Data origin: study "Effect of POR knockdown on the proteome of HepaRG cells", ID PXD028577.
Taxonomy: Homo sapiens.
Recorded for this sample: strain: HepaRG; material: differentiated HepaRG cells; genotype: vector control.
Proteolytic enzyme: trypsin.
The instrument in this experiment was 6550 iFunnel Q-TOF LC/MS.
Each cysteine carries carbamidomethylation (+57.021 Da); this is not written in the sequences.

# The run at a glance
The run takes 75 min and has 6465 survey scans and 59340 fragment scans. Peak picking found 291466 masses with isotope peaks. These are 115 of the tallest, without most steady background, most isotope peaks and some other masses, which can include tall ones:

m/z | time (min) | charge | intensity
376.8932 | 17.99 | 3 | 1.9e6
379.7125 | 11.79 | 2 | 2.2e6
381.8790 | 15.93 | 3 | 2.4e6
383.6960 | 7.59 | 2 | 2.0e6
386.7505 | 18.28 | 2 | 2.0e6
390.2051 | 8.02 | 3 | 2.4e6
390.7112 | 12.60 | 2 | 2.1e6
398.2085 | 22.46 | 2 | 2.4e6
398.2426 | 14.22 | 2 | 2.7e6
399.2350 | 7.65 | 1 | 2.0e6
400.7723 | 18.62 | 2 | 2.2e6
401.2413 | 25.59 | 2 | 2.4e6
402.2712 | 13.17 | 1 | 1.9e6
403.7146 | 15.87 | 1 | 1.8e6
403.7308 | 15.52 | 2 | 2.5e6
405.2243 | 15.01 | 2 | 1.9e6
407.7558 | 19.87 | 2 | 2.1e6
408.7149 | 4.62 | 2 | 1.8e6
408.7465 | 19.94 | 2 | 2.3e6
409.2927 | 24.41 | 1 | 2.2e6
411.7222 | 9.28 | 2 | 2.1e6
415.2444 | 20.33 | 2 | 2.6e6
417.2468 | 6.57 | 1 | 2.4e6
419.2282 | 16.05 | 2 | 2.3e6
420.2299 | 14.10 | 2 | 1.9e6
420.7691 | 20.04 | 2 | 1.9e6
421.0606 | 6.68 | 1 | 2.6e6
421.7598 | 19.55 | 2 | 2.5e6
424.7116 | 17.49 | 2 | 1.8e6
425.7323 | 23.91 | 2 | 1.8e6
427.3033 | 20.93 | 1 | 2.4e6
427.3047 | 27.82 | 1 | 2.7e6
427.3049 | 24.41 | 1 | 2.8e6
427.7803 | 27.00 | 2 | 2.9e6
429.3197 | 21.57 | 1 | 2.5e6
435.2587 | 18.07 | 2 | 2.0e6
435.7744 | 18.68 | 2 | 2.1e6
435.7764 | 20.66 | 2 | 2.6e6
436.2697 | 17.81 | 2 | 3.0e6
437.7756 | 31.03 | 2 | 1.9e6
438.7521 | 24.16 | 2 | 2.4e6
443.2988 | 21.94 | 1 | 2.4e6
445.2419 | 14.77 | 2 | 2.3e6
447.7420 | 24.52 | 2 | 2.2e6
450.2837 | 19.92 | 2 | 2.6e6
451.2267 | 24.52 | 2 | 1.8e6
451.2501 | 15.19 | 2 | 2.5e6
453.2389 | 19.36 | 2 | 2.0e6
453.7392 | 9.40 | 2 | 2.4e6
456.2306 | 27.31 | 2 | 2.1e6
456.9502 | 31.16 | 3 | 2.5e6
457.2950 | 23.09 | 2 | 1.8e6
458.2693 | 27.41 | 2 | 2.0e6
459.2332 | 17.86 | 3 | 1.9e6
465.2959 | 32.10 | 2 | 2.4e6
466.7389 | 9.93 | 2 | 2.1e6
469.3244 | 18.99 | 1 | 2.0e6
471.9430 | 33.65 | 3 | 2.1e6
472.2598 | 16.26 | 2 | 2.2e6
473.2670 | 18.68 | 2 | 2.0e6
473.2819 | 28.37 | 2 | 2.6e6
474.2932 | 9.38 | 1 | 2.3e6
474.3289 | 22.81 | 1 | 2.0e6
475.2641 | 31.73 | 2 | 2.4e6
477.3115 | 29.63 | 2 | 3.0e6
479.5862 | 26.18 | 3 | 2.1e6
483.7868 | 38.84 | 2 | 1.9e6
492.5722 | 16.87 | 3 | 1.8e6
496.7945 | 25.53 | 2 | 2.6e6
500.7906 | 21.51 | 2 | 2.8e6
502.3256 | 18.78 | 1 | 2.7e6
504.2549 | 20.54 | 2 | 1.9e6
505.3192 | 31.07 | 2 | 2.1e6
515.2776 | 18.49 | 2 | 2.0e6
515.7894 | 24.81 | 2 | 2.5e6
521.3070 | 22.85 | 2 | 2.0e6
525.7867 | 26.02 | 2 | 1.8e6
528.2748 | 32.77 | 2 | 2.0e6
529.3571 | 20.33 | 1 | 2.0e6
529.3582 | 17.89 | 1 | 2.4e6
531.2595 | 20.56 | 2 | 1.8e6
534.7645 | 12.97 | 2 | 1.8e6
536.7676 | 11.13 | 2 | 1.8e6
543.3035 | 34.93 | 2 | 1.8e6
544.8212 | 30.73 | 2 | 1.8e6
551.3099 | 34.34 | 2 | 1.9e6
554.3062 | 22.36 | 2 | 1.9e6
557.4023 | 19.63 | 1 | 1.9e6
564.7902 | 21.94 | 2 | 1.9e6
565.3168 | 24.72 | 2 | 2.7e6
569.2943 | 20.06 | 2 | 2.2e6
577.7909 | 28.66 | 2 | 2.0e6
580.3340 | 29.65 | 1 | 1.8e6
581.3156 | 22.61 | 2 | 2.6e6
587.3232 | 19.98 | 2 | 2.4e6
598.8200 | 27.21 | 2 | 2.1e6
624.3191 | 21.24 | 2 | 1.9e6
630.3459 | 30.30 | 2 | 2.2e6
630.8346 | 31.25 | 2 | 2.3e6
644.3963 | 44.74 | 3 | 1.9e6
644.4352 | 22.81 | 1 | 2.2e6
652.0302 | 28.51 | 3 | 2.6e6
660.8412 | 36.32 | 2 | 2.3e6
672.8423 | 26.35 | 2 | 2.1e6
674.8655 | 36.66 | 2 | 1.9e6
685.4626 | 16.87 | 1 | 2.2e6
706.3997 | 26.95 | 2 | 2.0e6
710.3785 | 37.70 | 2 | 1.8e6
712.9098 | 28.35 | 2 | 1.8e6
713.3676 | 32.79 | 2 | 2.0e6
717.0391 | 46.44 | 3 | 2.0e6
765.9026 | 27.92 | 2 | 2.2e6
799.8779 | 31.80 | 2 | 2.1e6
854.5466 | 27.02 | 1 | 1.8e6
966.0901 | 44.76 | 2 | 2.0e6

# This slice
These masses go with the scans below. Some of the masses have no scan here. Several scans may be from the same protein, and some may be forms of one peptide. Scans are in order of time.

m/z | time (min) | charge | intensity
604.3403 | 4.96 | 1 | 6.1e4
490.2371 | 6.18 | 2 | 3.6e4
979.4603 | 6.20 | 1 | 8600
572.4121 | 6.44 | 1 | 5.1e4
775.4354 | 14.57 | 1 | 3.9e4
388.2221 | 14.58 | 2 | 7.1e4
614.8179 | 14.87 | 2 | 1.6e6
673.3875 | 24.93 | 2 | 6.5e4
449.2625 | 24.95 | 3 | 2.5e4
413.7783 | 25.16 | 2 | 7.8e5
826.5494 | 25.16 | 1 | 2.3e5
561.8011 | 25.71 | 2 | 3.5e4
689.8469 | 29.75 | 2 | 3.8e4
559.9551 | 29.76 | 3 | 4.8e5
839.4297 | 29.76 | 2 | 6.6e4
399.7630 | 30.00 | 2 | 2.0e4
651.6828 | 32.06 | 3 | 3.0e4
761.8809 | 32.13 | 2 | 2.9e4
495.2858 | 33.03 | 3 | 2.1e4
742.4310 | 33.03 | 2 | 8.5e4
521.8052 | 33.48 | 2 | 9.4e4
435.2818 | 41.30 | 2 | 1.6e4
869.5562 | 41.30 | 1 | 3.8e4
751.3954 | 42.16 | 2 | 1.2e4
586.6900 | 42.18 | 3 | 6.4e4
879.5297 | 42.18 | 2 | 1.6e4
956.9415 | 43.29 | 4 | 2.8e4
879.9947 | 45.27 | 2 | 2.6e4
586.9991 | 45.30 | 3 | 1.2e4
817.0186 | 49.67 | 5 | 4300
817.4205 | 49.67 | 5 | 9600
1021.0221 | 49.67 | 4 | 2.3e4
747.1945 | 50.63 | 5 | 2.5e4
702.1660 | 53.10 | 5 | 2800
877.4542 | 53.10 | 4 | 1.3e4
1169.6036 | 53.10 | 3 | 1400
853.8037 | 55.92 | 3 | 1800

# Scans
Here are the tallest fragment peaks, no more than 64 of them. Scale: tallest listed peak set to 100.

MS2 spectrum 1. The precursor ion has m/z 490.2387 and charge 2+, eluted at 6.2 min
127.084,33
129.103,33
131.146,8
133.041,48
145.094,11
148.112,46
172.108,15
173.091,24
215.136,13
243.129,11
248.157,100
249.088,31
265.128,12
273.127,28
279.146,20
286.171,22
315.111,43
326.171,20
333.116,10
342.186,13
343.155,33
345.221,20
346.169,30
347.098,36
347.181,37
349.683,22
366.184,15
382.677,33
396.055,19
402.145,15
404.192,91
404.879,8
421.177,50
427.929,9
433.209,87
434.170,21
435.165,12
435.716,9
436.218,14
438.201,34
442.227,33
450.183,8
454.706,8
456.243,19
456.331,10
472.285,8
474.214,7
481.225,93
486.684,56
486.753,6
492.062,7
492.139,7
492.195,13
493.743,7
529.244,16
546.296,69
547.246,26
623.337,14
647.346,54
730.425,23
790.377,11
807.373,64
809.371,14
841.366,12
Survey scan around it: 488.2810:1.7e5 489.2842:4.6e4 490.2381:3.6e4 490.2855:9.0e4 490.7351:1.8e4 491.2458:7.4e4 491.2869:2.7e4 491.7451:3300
Shortlist: {"ATCTLSGNR": "highly likely"}
Protein: Mitochondrial antiviral-signaling protein (MAVS, Q7Z434)
Peaks accounted for: {"imm(C(cam))": 133.041, "a2": 145.094, "b2": 173.091, "b3-H2O": 315.111, "b3": 333.116, "y7^2": 404.192, "y4": 433.209, "b4": 434.170, "y8^2": 454.706, "p-H2O^2": 481.225, "b5-H2O": 529.244, "y5": 546.296, "b5": 547.246, "y6": 647.346, "y7": 807.373}

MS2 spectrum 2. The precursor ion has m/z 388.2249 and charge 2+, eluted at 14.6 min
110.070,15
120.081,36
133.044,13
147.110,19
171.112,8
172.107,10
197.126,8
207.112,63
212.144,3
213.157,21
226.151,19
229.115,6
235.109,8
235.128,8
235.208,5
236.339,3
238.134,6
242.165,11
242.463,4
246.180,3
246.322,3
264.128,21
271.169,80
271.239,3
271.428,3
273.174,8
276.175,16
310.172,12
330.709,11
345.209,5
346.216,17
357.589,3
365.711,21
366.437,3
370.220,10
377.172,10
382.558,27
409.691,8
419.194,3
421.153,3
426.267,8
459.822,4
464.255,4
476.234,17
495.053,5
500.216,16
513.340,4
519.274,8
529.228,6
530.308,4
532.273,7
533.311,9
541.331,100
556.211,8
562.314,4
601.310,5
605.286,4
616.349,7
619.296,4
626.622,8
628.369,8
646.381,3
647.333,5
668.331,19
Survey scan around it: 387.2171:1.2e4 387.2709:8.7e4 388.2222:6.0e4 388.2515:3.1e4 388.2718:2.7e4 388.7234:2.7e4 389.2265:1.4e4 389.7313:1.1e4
Shortlist: {"FSPVTPK": "highly likely"}
Protein: Zyxin (ZYX, Q15942)
Peaks accounted for: {"imm(F)": 120.081, "y1": 147.110, "int(PV)": 197.126, "a2": 207.112, "b2": 235.109, "y5^2": 271.169, "y3": 345.209, "y4-H2O": 426.267, "b5": 532.273, "y5": 541.331, "y6": 628.369}

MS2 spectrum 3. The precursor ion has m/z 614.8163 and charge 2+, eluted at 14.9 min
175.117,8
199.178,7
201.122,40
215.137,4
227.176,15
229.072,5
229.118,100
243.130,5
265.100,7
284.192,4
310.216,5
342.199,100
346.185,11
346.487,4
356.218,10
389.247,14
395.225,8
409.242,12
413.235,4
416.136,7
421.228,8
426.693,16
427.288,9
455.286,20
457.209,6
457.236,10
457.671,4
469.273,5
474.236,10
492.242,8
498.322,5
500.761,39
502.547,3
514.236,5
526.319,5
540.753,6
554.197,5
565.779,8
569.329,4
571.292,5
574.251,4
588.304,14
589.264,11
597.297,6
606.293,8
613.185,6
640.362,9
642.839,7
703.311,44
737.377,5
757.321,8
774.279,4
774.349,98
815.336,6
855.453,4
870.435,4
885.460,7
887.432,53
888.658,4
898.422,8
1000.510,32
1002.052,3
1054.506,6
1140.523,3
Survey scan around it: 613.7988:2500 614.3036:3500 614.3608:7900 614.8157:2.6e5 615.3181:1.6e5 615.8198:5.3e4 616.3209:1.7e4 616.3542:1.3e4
Shortlist: {"VEIIANDQGNR": "more likely than not", "VEILANDQGNR": "less likely"}
Protein: Heat shock cognate 71 kDa protein (HSPA8, P11142) (or a close relative)
Peaks accounted for, assuming the first: {"y1": 175.117, "int(II-CO)": 199.178, "a2": 201.122, "int(EI-CO)": 215.137, "int(II)": 227.176, "b2": 229.118, "int(EI)": 243.130, "b3": 342.199, "y3": 346.185, "int(EII)": 356.218, "a4": 427.288, "b4": 455.286, "y4-NH3": 457.209, "y4": 474.236, "y9-NH3^2": 492.242, "a5": 498.322, "y9^2": 500.761, "b5": 526.319, "y5": 589.264, "p-NH3^2": 606.293, "b6": 640.362, "y6": 703.311, "b7-H2O": 737.377, "y7-NH3": 757.321, "y7": 774.349, "y8": 887.432, "y9": 1000.510, "b10": 1054.506}

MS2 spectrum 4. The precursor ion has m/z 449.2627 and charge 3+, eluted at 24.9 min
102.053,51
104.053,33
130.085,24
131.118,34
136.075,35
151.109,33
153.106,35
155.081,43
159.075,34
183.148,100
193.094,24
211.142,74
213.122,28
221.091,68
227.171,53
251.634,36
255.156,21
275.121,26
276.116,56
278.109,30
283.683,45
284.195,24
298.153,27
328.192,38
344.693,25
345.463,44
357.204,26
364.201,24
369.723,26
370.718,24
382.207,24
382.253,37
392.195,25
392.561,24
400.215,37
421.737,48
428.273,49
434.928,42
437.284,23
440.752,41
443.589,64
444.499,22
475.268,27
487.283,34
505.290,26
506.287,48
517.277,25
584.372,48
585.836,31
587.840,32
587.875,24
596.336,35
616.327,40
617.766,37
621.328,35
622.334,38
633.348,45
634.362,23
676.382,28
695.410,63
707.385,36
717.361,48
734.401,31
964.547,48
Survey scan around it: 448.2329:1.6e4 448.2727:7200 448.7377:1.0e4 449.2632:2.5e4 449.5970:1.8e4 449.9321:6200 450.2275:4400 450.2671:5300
Shortlist: {"GTIQVITQGTSLK": "highly likely"}
Protein: D-3-phosphoglycerate dehydrogenase (PHGDH, O43175)
Peaks accounted for: {"y1-NH3": 130.085, "b2": 159.075, "b4-H2O": 382.207, "b4": 400.215, "p-NH3^3": 443.589, "y5-H2O": 487.283, "y5": 505.290, "y11-NH3^2": 585.836, "y6-NH3": 616.327, "y6": 633.348, "b7-H2O": 695.410, "y7-NH3": 717.361, "y7": 734.401}

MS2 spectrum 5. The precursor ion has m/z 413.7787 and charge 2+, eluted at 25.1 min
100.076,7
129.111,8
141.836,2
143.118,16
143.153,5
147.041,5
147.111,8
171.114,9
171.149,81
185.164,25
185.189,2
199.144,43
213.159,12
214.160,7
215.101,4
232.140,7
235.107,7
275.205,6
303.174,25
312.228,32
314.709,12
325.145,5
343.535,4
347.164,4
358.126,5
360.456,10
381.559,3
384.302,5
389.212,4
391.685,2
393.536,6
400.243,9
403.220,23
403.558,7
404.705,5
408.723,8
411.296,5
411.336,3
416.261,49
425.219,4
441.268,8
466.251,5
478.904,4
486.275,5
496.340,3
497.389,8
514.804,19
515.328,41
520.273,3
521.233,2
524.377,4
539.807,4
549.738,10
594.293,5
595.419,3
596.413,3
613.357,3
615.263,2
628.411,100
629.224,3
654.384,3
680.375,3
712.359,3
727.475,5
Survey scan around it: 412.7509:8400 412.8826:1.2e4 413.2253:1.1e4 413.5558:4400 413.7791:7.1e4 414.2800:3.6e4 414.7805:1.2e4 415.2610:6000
Shortlist: {"VVLVLAGR": "almost certain"}
Protein: Large ribosomal subunit protein eL27 (RPL27, P61353)
Peaks accounted for: {"a2": 171.149, "int(VL-CO)": 185.164, "b2": 199.144, "int(VL)": 213.159, "y2": 232.140, "y3": 303.174, "b3": 312.228, "y6^2": 314.709, "b4": 411.296, "y4": 416.261, "y5": 515.328, "b5": 524.377, "b6": 595.419, "y6": 628.411, "y7": 727.475}

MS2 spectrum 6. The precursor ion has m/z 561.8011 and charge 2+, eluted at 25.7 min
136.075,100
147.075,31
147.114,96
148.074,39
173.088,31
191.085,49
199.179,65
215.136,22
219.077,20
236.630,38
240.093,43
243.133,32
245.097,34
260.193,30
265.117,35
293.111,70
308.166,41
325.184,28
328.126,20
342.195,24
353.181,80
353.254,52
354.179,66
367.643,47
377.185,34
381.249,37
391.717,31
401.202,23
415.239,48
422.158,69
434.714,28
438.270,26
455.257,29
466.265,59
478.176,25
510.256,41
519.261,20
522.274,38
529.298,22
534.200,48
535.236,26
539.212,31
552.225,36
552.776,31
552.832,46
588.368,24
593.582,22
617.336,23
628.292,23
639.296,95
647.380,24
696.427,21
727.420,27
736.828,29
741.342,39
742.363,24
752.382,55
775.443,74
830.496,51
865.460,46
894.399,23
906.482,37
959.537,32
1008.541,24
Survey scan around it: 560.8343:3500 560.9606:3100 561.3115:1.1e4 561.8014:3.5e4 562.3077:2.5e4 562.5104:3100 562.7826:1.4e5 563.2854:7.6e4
Shortlist: {"YEELASAVLK": "highly likely"}
Protein: UDP-glucuronosyltransferase 1A6 (UGT1A6, P19224)
Peaks accounted for: {"imm(Y)": 136.075, "y1": 147.114, "y2": 260.193, "a2": 265.117, "b2": 293.111, "int(ELAS)": 401.202, "b3": 422.158, "b4": 535.236, "y6": 588.368, "y8": 830.496, "y9": 959.537}
Probable co-eluting peptide: SMMGAPIVYR, charge 2, m/z 562.78; its peaks: b2 219.077, b5 478.176, y5 647.380, y7 775.443, y8 906.482

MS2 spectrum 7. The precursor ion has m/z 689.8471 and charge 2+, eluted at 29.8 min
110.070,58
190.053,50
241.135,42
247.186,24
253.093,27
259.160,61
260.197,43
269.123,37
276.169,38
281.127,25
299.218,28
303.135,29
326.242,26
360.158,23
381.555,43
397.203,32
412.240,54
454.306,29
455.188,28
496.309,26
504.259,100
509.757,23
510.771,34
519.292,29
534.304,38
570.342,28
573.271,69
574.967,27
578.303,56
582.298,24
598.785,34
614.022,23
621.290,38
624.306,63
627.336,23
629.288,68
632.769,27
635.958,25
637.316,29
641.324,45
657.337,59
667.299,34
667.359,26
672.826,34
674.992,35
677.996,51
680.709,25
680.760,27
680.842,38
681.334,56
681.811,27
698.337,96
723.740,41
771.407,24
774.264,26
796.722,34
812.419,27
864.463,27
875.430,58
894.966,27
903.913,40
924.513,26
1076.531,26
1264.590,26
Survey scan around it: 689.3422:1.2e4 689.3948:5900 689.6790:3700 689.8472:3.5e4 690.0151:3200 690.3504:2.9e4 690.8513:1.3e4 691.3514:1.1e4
Shortlist: {"PQNDLLGHPMTR": "about even"}
Protein: UDP-glucuronosyltransferase 1A6 (UGT1A6, P19224) (or a close relative), if the peptide is right
Peaks accounted for: {"imm(H)": 110.070, "y2": 276.169, "y7-H2O^2": 397.203, "b4": 455.188, "y4": 504.259, "y5": 641.324, "p-H2O^2": 680.842, "p-NH3^2": 681.334, "y6": 698.337, "b8": 875.430, "y8": 924.513, "y11-NH3": 1264.590}

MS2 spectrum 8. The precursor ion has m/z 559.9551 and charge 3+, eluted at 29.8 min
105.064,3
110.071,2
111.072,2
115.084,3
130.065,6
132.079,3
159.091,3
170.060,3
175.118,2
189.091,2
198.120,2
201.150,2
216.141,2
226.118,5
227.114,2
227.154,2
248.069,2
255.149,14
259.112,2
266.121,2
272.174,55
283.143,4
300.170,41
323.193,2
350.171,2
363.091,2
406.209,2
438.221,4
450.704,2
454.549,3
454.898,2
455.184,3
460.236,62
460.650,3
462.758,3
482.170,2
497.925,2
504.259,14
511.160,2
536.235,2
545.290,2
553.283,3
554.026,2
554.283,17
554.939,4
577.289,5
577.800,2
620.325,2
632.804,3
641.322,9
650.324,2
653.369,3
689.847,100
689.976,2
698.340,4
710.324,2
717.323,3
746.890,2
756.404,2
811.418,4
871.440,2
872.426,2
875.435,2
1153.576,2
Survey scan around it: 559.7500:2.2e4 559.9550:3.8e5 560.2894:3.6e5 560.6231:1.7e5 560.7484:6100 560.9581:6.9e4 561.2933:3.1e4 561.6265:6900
Shortlist: {"WLPQNDLLGHPMTR": "almost certain"}
Protein: UDP-glucuronosyltransferase 1A6 (UGT1A6, P19224) (or a close relative)
Peaks accounted for: {"imm(H)": 110.071, "imm(W)": 159.091, "y1": 175.118, "int(PQ)": 226.118, "a2": 272.174, "b2": 300.170, "y7^2": 406.209, "int(PQND)": 455.184, "y12^3": 460.236, "y8^2": 462.758, "y13^3": 497.925, "y4": 504.259, "p-NH3^3": 554.283, "y10^2": 577.289, "y11-NH3^2": 632.804, "y5": 641.322, "y12^2": 689.847, "y6": 698.340, "y7": 811.418, "y10": 1153.576}

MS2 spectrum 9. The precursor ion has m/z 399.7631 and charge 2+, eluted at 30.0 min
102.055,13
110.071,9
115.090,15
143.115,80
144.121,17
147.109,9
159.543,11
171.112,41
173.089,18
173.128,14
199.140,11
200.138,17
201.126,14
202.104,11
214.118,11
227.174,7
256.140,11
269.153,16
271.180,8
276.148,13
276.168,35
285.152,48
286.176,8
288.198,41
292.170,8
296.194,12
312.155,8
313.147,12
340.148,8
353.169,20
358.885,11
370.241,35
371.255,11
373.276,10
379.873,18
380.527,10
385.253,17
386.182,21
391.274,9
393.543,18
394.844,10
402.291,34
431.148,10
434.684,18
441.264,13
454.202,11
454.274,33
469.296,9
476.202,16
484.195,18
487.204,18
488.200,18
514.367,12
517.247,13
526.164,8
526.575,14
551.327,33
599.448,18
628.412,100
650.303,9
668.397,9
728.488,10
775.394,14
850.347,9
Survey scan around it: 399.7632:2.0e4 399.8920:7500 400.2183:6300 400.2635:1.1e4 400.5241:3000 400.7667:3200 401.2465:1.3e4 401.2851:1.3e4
Shortlist: {"GLNLLIR": "highly likely"}
Protein: 5-oxoprolinase (OPLAH, O14841)
Peaks accounted for: {"a2": 143.115, "b2": 171.112, "y2-NH3": 271.180, "b3": 285.152, "y2": 288.198, "y6^2": 371.255, "y4": 514.367, "y5": 628.412}

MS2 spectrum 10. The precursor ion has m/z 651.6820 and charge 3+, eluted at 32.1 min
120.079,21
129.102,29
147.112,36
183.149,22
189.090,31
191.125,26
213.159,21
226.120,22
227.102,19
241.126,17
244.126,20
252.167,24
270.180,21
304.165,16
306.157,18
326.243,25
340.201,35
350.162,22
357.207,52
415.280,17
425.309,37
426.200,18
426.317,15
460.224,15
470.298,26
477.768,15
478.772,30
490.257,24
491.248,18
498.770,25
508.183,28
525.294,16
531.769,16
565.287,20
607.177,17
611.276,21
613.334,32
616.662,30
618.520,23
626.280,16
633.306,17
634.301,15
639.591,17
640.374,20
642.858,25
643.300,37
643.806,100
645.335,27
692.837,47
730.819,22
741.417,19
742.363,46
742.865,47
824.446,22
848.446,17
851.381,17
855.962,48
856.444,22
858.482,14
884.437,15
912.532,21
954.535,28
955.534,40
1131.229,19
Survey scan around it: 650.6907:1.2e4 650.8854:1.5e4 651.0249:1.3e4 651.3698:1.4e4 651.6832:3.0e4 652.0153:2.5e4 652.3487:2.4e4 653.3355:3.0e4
Shortlist: {"DKLLVVPQDGSHWLSMK": "about even"}
Protein: UDP-glucuronosyltransferase 1A6 (UGT1A6, P19224), if the peptide is right
Peaks accounted for: {"y1-H2O": 129.102, "y1": 147.112, "b2-H2O": 226.120, "b2-NH3": 227.102, "b2": 244.126, "int(LLV)": 326.243, "b3": 357.207, "int(LLVV)": 425.309, "b4": 470.298, "y16^3": 613.334, "y11-H2O^2": 634.301, "y11^2": 643.300, "b12^2": 645.335, "y12^2": 692.837, "y13^2": 742.363, "y13^2 M+1": 742.865}

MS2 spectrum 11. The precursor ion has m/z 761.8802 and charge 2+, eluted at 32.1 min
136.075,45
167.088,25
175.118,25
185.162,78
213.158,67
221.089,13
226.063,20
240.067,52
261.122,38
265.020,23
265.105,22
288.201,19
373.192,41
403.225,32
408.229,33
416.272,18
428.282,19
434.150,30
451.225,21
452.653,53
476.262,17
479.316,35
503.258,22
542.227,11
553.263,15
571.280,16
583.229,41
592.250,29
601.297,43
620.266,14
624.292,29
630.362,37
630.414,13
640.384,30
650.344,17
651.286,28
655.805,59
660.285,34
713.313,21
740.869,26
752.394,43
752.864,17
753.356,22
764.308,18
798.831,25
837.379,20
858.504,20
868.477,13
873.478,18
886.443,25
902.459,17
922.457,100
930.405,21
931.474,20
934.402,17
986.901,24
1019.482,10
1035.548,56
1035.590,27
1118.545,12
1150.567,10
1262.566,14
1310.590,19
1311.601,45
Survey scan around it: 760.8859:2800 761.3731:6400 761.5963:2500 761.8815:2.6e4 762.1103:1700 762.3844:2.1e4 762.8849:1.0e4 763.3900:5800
Shortlist: {"VICDIYENLDLR": "almost certain"}
Protein: a variant or close relative of Actin-binding LIM protein 3 (ABLIM3, O94929)
Peaks accounted for: {"imm(Y)": 136.075, "y1": 175.118, "a2": 185.162, "b2": 213.158, "y2": 288.201, "b3": 373.192, "y3": 403.225, "b5": 601.297, "y5": 630.362, "y10^2": 655.805, "p-H2O^2": 752.864, "p-NH3^2": 753.356, "y7": 922.457, "y8": 1035.548, "y9": 1150.567, "y10": 1310.590}

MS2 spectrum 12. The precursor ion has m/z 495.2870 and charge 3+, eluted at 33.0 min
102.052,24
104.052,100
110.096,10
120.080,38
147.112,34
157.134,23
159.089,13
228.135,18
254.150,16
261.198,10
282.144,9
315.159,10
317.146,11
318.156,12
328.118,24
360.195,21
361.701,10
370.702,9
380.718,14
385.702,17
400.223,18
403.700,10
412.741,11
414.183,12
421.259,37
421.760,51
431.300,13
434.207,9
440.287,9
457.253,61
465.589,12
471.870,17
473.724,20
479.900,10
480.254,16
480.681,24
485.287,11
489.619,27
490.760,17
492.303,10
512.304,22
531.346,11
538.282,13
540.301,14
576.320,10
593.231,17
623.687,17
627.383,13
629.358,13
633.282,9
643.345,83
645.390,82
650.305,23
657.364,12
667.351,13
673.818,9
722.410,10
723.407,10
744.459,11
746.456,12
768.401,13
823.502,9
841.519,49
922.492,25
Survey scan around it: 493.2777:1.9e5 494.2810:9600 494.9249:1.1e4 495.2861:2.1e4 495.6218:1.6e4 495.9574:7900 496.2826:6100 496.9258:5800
Shortlist: {"VPTTLMPVNTVALK": "highly likely"}
Protein: Mitochondrial antiviral-signaling protein (MAVS, Q7Z434)
Peaks accounted for: {"imm(M)": 104.052, "y1": 147.112, "y8-NH3^2": 412.741, "y8^2": 421.259, "b5": 512.304, "y5": 531.346, "y6-H2O": 627.383, "b6": 643.345, "y6": 645.390, "y7": 744.459, "y8-H2O": 823.502, "y8": 841.519}

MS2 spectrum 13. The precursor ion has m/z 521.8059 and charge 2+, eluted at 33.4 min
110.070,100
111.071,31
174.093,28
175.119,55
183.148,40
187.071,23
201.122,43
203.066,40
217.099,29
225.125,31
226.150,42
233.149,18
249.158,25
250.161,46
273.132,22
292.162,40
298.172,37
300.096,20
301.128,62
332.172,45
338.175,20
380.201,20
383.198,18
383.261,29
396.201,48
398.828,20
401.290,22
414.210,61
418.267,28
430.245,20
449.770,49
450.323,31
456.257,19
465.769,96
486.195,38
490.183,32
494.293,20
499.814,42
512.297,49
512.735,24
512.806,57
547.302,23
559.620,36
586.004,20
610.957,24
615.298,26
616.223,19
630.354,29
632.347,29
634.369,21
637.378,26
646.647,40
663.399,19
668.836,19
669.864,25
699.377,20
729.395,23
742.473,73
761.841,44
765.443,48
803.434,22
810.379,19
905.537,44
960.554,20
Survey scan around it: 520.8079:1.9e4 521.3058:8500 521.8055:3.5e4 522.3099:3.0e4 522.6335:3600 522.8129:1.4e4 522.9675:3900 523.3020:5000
Shortlist: {"HYILDLLR": "almost certain"}
Protein: Clustered mitochondria protein homolog (CLUH, O75153)
Peaks accounted for: {"imm(H)": 110.070, "y1": 175.119, "a2": 273.132, "b2": 301.128, "b3-H2O": 396.201, "y3": 401.290, "b3": 414.210, "p-H2O^2": 512.806, "y6": 742.473, "y7": 905.537}

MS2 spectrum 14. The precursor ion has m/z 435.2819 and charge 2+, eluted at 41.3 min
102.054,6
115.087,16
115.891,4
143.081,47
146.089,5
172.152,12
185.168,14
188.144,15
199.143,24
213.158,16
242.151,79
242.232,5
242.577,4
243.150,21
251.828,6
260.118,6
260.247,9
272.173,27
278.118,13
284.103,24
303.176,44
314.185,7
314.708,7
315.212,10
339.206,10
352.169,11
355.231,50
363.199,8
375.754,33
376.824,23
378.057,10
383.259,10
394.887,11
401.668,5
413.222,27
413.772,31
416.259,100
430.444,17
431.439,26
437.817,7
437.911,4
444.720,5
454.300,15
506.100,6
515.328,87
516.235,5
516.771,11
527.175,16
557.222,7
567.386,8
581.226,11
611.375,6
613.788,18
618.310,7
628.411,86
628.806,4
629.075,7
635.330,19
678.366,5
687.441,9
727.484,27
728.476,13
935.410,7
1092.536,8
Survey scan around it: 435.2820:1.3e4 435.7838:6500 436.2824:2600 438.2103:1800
Against scan 5, the neutral mass is about 43.01 Da heavier. Recurring here: that scan's y3, y4, y5, y6, y6^2 and y7. Shifted by that mass: scan 5's b2 to 242.151, b3 to 355.231, b4 to 454.300, b5 to 567.386.
Shortlist: {"(+43.01)-VVLVLAGR": "highly likely"}
Protein: Large ribosomal subunit protein eL27 (RPL27, P61353)
Peaks accounted for: {"a1": 115.087, "b1": 143.081, "int(VL)": 213.158, "b2": 242.151, "y3": 303.176, "y6^2": 314.708, "b3": 355.231, "y4": 416.259, "b4": 454.300, "y5": 515.328, "b5": 567.386, "y6": 628.411, "y7": 727.484}

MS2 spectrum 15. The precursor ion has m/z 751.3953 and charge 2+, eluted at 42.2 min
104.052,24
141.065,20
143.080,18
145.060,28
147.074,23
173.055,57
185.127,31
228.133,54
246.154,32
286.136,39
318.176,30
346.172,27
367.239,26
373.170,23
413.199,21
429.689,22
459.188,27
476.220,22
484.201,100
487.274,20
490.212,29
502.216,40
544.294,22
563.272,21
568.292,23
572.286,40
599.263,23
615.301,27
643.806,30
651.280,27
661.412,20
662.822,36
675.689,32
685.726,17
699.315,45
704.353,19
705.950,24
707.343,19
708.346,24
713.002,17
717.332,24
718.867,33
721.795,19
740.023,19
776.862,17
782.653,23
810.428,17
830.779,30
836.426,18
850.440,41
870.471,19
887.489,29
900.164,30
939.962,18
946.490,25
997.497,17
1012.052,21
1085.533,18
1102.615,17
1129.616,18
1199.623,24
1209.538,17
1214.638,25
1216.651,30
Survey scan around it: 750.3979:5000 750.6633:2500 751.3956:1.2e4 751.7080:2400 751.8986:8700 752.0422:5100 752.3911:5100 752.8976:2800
Shortlist: {"(+43.01)-ELSEIAQSIVANGK": "about even"}
Protein: Fructose-bisphosphate aldolase B (ALDOB, P05062), if the peptide is right
Peaks accounted for: {"a1": 145.060, "b1": 173.055, "b2": 286.136, "y3": 318.176, "b3": 373.170, "b4-H2O": 484.201, "b4": 502.216, "b5": 615.301, "y9-NH3": 870.471, "y9": 887.489, "y11": 1129.616, "y12-NH3": 1199.623, "y12": 1216.651}

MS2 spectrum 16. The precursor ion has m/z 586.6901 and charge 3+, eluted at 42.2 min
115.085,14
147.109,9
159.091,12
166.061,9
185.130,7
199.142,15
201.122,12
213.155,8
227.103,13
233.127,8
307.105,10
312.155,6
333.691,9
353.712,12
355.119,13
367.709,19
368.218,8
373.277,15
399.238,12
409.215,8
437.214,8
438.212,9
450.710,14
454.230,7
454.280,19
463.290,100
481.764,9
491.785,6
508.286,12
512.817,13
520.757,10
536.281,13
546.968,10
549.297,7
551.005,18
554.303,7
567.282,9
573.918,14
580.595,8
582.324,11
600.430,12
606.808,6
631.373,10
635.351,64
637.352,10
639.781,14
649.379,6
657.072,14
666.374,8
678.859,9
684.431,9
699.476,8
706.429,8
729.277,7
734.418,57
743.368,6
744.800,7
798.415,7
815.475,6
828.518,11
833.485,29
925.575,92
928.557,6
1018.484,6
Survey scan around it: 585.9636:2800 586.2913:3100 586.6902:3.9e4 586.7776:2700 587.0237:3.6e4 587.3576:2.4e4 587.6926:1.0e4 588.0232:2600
Shortlist: {"GHEIVVVVPEVNLLLK": "almost certain"}
Protein: UDP-glucuronosyltransferase 1A6 (UGT1A6, P19224)
Peaks accounted for: {"int(VV)": 199.142, "int(PE)": 227.103, "b7^2": 367.709, "y3": 373.277, "b4": 437.214, "y8-H2O^2": 454.280, "y8^2": 463.290, "a5": 508.286, "y9^2": 512.817, "b5": 536.281, "b6": 635.351, "y6": 699.476, "b7": 734.418, "b8-H2O": 815.475, "y7": 828.518, "b8": 833.485, "y8": 925.575}

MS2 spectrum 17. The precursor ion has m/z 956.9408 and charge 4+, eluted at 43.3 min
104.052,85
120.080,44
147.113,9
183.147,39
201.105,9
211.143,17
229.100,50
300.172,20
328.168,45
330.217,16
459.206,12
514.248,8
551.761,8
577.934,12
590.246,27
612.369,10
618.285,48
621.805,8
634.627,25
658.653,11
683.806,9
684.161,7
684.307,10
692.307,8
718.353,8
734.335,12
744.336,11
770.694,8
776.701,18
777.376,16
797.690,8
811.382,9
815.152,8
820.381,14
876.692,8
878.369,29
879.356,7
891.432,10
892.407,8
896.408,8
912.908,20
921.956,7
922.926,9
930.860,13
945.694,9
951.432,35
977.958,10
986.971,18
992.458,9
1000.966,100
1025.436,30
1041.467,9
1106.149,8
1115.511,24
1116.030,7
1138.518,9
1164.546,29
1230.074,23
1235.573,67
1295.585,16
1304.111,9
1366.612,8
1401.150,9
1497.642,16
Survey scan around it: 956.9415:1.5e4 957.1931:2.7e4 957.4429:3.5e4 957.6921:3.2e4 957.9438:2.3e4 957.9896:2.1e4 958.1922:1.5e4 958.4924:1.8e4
Shortlist: {"AFITHAGSHGVYESICNGVPMVMMPLFGDQMDNAK": "highly likely"}
Protein: UDP-glucuronosyltransferase 1A6 (UGT1A6, P19224) (or a close relative)
Peaks accounted for: {"imm(M)": 104.052, "imm(F)": 120.080, "y1": 147.113, "int(PL-CO)": 183.147, "b2-H2O": 201.105, "int(PL)": 211.143, "int(PM)": 229.100, "int(VPM)": 328.168, "int(PMVM)": 459.206, "int(PMVMM)": 590.246, "y11^2": 618.285, "b18^3": 634.627, "y12^2": 683.806, "y12^2 M+1": 684.307, "b22^3": 776.701, "b23^3": 820.381, "y8": 878.369, "b25^3": 896.408, "y16^2": 912.908, "b17^2": 922.926, "b18^2": 951.432, "b19-NH3^2": 992.458, "b19^2": 1000.966, "y9": 1025.436, "y10": 1138.518, "b22^2": 1164.546, "b23^2": 1230.074, "y11": 1235.573, "b24^2": 1295.585, "y12": 1366.612, "y13": 1497.642}

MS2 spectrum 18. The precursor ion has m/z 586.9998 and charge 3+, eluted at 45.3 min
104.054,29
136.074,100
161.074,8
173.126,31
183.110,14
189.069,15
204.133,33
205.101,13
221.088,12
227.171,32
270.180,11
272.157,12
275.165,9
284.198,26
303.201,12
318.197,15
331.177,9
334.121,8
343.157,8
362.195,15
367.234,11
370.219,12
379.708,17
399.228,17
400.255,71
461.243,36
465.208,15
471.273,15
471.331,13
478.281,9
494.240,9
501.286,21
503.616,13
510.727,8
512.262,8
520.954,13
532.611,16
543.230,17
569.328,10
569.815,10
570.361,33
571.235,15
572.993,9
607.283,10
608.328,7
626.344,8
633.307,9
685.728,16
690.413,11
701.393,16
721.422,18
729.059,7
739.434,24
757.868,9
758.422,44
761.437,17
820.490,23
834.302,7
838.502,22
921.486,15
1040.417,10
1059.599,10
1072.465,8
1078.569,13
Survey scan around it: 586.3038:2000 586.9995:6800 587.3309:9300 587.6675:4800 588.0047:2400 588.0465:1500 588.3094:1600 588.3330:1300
Shortlist: {"ILGLGDLGVYGMGIPVGK": "almost certain"}
Protein: NAD-dependent malic enzyme, mitochondrial (ME2, P23368)
Peaks accounted for: {"imm(M)": 104.054, "imm(Y)": 136.074, "int(GM-CO)": 161.074, "int(GM)": 189.069, "y2": 204.133, "b2": 227.171, "int(LGV)": 270.180, "b3": 284.198, "y3": 303.201, "int(GIPV)": 367.234, "y8^2": 379.708, "y4": 400.255, "y9^2": 461.243, "b6": 569.328, "y6": 570.361, "y7": 701.393, "b8-H2O": 721.422, "b8": 739.434, "y8": 758.422, "b9-H2O": 820.490, "b9": 838.502, "y9": 921.486}

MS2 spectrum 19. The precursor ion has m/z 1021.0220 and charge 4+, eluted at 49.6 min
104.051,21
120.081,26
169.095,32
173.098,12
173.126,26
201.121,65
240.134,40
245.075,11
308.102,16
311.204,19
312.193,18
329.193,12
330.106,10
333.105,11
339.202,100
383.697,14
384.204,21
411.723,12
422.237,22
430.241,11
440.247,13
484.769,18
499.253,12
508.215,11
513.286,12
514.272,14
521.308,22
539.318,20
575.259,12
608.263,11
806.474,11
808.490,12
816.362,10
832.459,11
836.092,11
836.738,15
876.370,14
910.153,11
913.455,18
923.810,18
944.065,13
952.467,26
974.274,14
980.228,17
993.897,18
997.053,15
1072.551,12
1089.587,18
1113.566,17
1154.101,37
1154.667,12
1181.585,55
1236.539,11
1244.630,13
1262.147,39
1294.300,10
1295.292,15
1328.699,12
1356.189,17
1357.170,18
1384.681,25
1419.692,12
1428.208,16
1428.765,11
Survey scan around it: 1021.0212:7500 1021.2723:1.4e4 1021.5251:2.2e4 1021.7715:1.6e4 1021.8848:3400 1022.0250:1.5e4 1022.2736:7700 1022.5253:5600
Shortlist: {"TVPAAVPGICFLSGGMSEEDATLNLNAINLCPLPKPWK": "highly likely"}
Protein: Fructose-bisphosphate aldolase B (ALDOB, P05062)
Peaks accounted for: {"imm(M)": 104.051, "imm(F)": 120.081, "int(PA)": 169.095, "a2": 173.126, "b2": 201.121, "int(PAA)": 240.134, "int(ED)": 245.075, "int(CF)": 308.102, "int(VPAA)": 339.202, "b5-H2O": 422.237, "y3": 430.241, "b5": 440.247, "int(CFLS)": 508.215, "y8^2": 513.286, "b6-H2O": 521.308, "b6": 539.318, "int(PGICF)": 575.259, "b9": 806.474, "y14^2": 832.459, "y26^3": 952.467, "y19^2": 1089.587, "b11": 1113.566, "y20^2": 1154.101, "y32^3": 1181.585, "y22^2": 1262.147, "y36^3": 1294.300, "y24^2": 1356.189, "y25^2": 1384.681, "y26-NH3^2": 1419.692, "y26^2": 1428.208}

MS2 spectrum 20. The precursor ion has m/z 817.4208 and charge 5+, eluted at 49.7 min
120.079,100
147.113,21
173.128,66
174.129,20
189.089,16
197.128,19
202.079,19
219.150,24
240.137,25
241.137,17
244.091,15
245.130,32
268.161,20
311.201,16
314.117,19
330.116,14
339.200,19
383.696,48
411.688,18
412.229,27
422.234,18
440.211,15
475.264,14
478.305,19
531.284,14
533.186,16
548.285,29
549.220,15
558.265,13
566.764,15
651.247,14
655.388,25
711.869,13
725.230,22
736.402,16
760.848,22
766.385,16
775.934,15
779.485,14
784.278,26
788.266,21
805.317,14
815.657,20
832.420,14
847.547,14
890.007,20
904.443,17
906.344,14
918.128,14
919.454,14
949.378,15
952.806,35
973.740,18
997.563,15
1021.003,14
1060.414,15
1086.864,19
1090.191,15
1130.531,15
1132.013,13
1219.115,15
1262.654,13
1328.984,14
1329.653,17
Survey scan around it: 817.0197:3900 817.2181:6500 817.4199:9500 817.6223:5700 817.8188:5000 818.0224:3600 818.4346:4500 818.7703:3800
Shortlist: unidentified

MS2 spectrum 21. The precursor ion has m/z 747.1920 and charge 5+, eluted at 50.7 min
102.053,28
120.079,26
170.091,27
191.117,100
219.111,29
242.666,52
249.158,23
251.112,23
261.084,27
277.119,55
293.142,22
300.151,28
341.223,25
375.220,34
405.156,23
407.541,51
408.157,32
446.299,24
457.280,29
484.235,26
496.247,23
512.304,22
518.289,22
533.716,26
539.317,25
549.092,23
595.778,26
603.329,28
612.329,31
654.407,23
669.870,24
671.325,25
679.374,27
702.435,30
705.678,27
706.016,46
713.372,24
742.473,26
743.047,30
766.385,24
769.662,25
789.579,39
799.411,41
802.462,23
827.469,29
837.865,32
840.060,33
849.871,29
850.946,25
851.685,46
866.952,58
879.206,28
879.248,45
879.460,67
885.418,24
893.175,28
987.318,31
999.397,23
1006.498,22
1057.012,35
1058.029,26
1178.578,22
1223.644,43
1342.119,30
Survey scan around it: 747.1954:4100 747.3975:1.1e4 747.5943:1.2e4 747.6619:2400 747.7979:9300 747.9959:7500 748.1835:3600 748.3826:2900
Shortlist: {"AFLTGPHISLADLVAITELMHPVGAGCQVFEGRPK": "about even"}
Protein: Glutathione S-transferase theta-1 (GSTT1, P30711), if the peptide is right
Peaks accounted for: {"imm(E)": 102.053, "imm(F)": 120.079, "a2": 191.117, "b2": 219.111, "int(LAD)": 300.151, "y4": 457.280, "b12-H2O^2": 603.329, "b12^2": 612.329, "y18^3": 671.325, "y21^3": 766.385, "y22^3": 799.411, "y16^2": 885.418, "y18^2": 1006.498, "y19^2": 1057.012, "b12": 1223.644}

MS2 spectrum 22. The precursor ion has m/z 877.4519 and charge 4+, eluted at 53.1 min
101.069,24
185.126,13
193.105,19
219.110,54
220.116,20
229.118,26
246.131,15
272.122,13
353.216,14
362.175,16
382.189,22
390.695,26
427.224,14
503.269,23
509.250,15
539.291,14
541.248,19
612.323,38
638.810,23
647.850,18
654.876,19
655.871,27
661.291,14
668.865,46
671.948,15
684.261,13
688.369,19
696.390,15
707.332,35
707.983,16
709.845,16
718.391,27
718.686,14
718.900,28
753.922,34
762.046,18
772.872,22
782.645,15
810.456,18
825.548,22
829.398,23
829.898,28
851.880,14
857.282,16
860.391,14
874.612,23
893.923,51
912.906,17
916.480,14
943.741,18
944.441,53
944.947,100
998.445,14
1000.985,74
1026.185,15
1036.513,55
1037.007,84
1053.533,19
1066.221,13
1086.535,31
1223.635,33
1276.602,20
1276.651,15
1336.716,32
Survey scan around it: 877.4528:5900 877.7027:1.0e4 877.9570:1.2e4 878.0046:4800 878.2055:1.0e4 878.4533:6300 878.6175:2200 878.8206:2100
Shortlist: {"AFLTGPHISLADLVAITELMHPVGAGCQVFEGR": "highly likely"}
Protein: Glutathione S-transferase theta-1 (GSTT1, P30711)
Peaks accounted for: {"imm(Q)": 101.069, "int(LA)": 185.126, "b2": 219.110, "int(DL)": 229.118, "int(LMH)": 382.189, "b12^2": 612.323, "y12^2": 638.810, "b13^2": 668.865, "y13^2": 707.332, "b14^2": 718.391, "b15^2": 753.922, "y21^3": 762.046, "y14^2": 772.872, "b16^2": 810.456, "y15^2": 829.398, "y15^2 M+1": 829.898, "y16^2": 893.923, "y17^2": 944.441, "y17^2 M+1": 944.947, "y18^2": 1000.985, "y19^2": 1036.513, "y19^2 M+1": 1037.007, "b12": 1223.635, "y12": 1276.602, "b13": 1336.716}

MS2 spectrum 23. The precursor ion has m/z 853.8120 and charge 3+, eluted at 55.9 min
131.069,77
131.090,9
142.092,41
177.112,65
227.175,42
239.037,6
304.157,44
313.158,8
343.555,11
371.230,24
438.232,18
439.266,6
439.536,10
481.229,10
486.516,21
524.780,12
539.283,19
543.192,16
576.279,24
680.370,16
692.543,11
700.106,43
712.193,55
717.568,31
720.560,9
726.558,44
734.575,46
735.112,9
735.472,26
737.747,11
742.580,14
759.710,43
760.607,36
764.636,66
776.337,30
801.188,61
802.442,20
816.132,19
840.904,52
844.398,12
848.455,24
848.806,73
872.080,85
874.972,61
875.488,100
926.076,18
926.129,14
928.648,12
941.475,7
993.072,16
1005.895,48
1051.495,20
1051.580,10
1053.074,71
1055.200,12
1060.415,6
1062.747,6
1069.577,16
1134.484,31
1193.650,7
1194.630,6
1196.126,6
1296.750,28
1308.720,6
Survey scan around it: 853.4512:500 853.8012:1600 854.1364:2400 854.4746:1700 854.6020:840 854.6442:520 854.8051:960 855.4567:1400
Shortlist: none found

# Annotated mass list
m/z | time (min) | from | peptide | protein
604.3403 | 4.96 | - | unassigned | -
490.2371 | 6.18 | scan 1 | ATCTLSGNR | MAVS
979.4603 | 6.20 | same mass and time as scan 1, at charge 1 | ATCTLSGNR | MAVS
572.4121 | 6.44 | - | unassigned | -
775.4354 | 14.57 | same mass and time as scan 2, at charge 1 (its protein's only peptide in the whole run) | FSPVTPK | ZYX (rests on one peptide)
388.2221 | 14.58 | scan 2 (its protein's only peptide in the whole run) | FSPVTPK | ZYX (rests on one peptide)
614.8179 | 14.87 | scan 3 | VEIIANDQGNR (I or L uncertain) | HSPA8 (or a close relative)
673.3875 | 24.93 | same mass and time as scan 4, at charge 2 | GTIQVITQGTSLK | PHGDH
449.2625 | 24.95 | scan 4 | GTIQVITQGTSLK | PHGDH
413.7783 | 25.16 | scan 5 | VVLVLAGR | RPL27
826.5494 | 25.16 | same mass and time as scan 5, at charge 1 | VVLVLAGR | RPL27
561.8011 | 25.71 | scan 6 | YEELASAVLK | UGT1A6
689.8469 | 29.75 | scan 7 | PQNDLLGHPMTR (only a guess) | UGT1A6 (or a close relative), if the peptide is right
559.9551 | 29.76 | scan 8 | WLPQNDLLGHPMTR | UGT1A6 (or a close relative)
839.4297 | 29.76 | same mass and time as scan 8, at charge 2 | WLPQNDLLGHPMTR | UGT1A6 (or a close relative)
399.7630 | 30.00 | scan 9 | GLNLLIR | OPLAH
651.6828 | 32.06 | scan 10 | DKLLVVPQDGSHWLSMK (uncertain) | UGT1A6, if the peptide is right
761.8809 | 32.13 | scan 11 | VICDIYENLDLR | a variant or close relative of ABLIM3
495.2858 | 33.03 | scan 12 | VPTTLMPVNTVALK | MAVS
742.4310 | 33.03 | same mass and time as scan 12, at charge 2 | VPTTLMPVNTVALK | MAVS
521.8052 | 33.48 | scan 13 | HYILDLLR | CLUH
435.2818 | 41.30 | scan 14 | (+43.01)-VVLVLAGR | RPL27
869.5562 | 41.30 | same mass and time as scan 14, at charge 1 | (+43.01)-VVLVLAGR | RPL27
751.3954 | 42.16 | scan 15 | (+43.01)-ELSEIAQSIVANGK (only a guess) | ALDOB, if the peptide is right
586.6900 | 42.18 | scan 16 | GHEIVVVVPEVNLLLK | UGT1A6
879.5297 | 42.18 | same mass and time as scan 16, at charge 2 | GHEIVVVVPEVNLLLK | UGT1A6
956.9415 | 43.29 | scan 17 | AFITHAGSHGVYESICNGVPMVMMPLFGDQMDNAK | UGT1A6 (or a close relative)
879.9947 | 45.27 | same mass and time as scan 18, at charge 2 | ILGLGDLGVYGMGIPVGK | ME2
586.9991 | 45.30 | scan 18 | ILGLGDLGVYGMGIPVGK | ME2
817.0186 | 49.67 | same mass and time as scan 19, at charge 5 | TVPAAVPGICFLSGGMSEEDATLNLNAINLCPLPKPWK | ALDOB
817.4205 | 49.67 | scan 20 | unassigned | -
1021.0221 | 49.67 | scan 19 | TVPAAVPGICFLSGGMSEEDATLNLNAINLCPLPKPWK | ALDOB
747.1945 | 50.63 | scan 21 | AFLTGPHISLADLVAITELMHPVGAGCQVFEGRPK (uncertain) | GSTT1, if the peptide is right
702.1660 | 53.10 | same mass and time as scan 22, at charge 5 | AFLTGPHISLADLVAITELMHPVGAGCQVFEGR | GSTT1
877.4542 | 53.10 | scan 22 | AFLTGPHISLADLVAITELMHPVGAGCQVFEGR | GSTT1
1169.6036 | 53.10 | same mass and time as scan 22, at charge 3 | AFLTGPHISLADLVAITELMHPVGAGCQVFEGR | GSTT1
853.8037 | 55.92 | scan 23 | unassigned | -

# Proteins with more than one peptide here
- Scans 1 and 12: 2 peptides of Mitochondrial antiviral-signaling protein (MAVS, Q7Z434). These scans cover residues 44-52 and 298-311 of its 540 residues.
- Scans 6, 8, 16 and 17: 4 peptides of UDP-glucuronosyltransferase 1A6 (UGT1A6, P19224). These scans cover residues 53-68, 229-238 and 353-401 of its 532 residues. 2 of the peptides could also come from a close relative. Scans 7 and 10 may belong here too.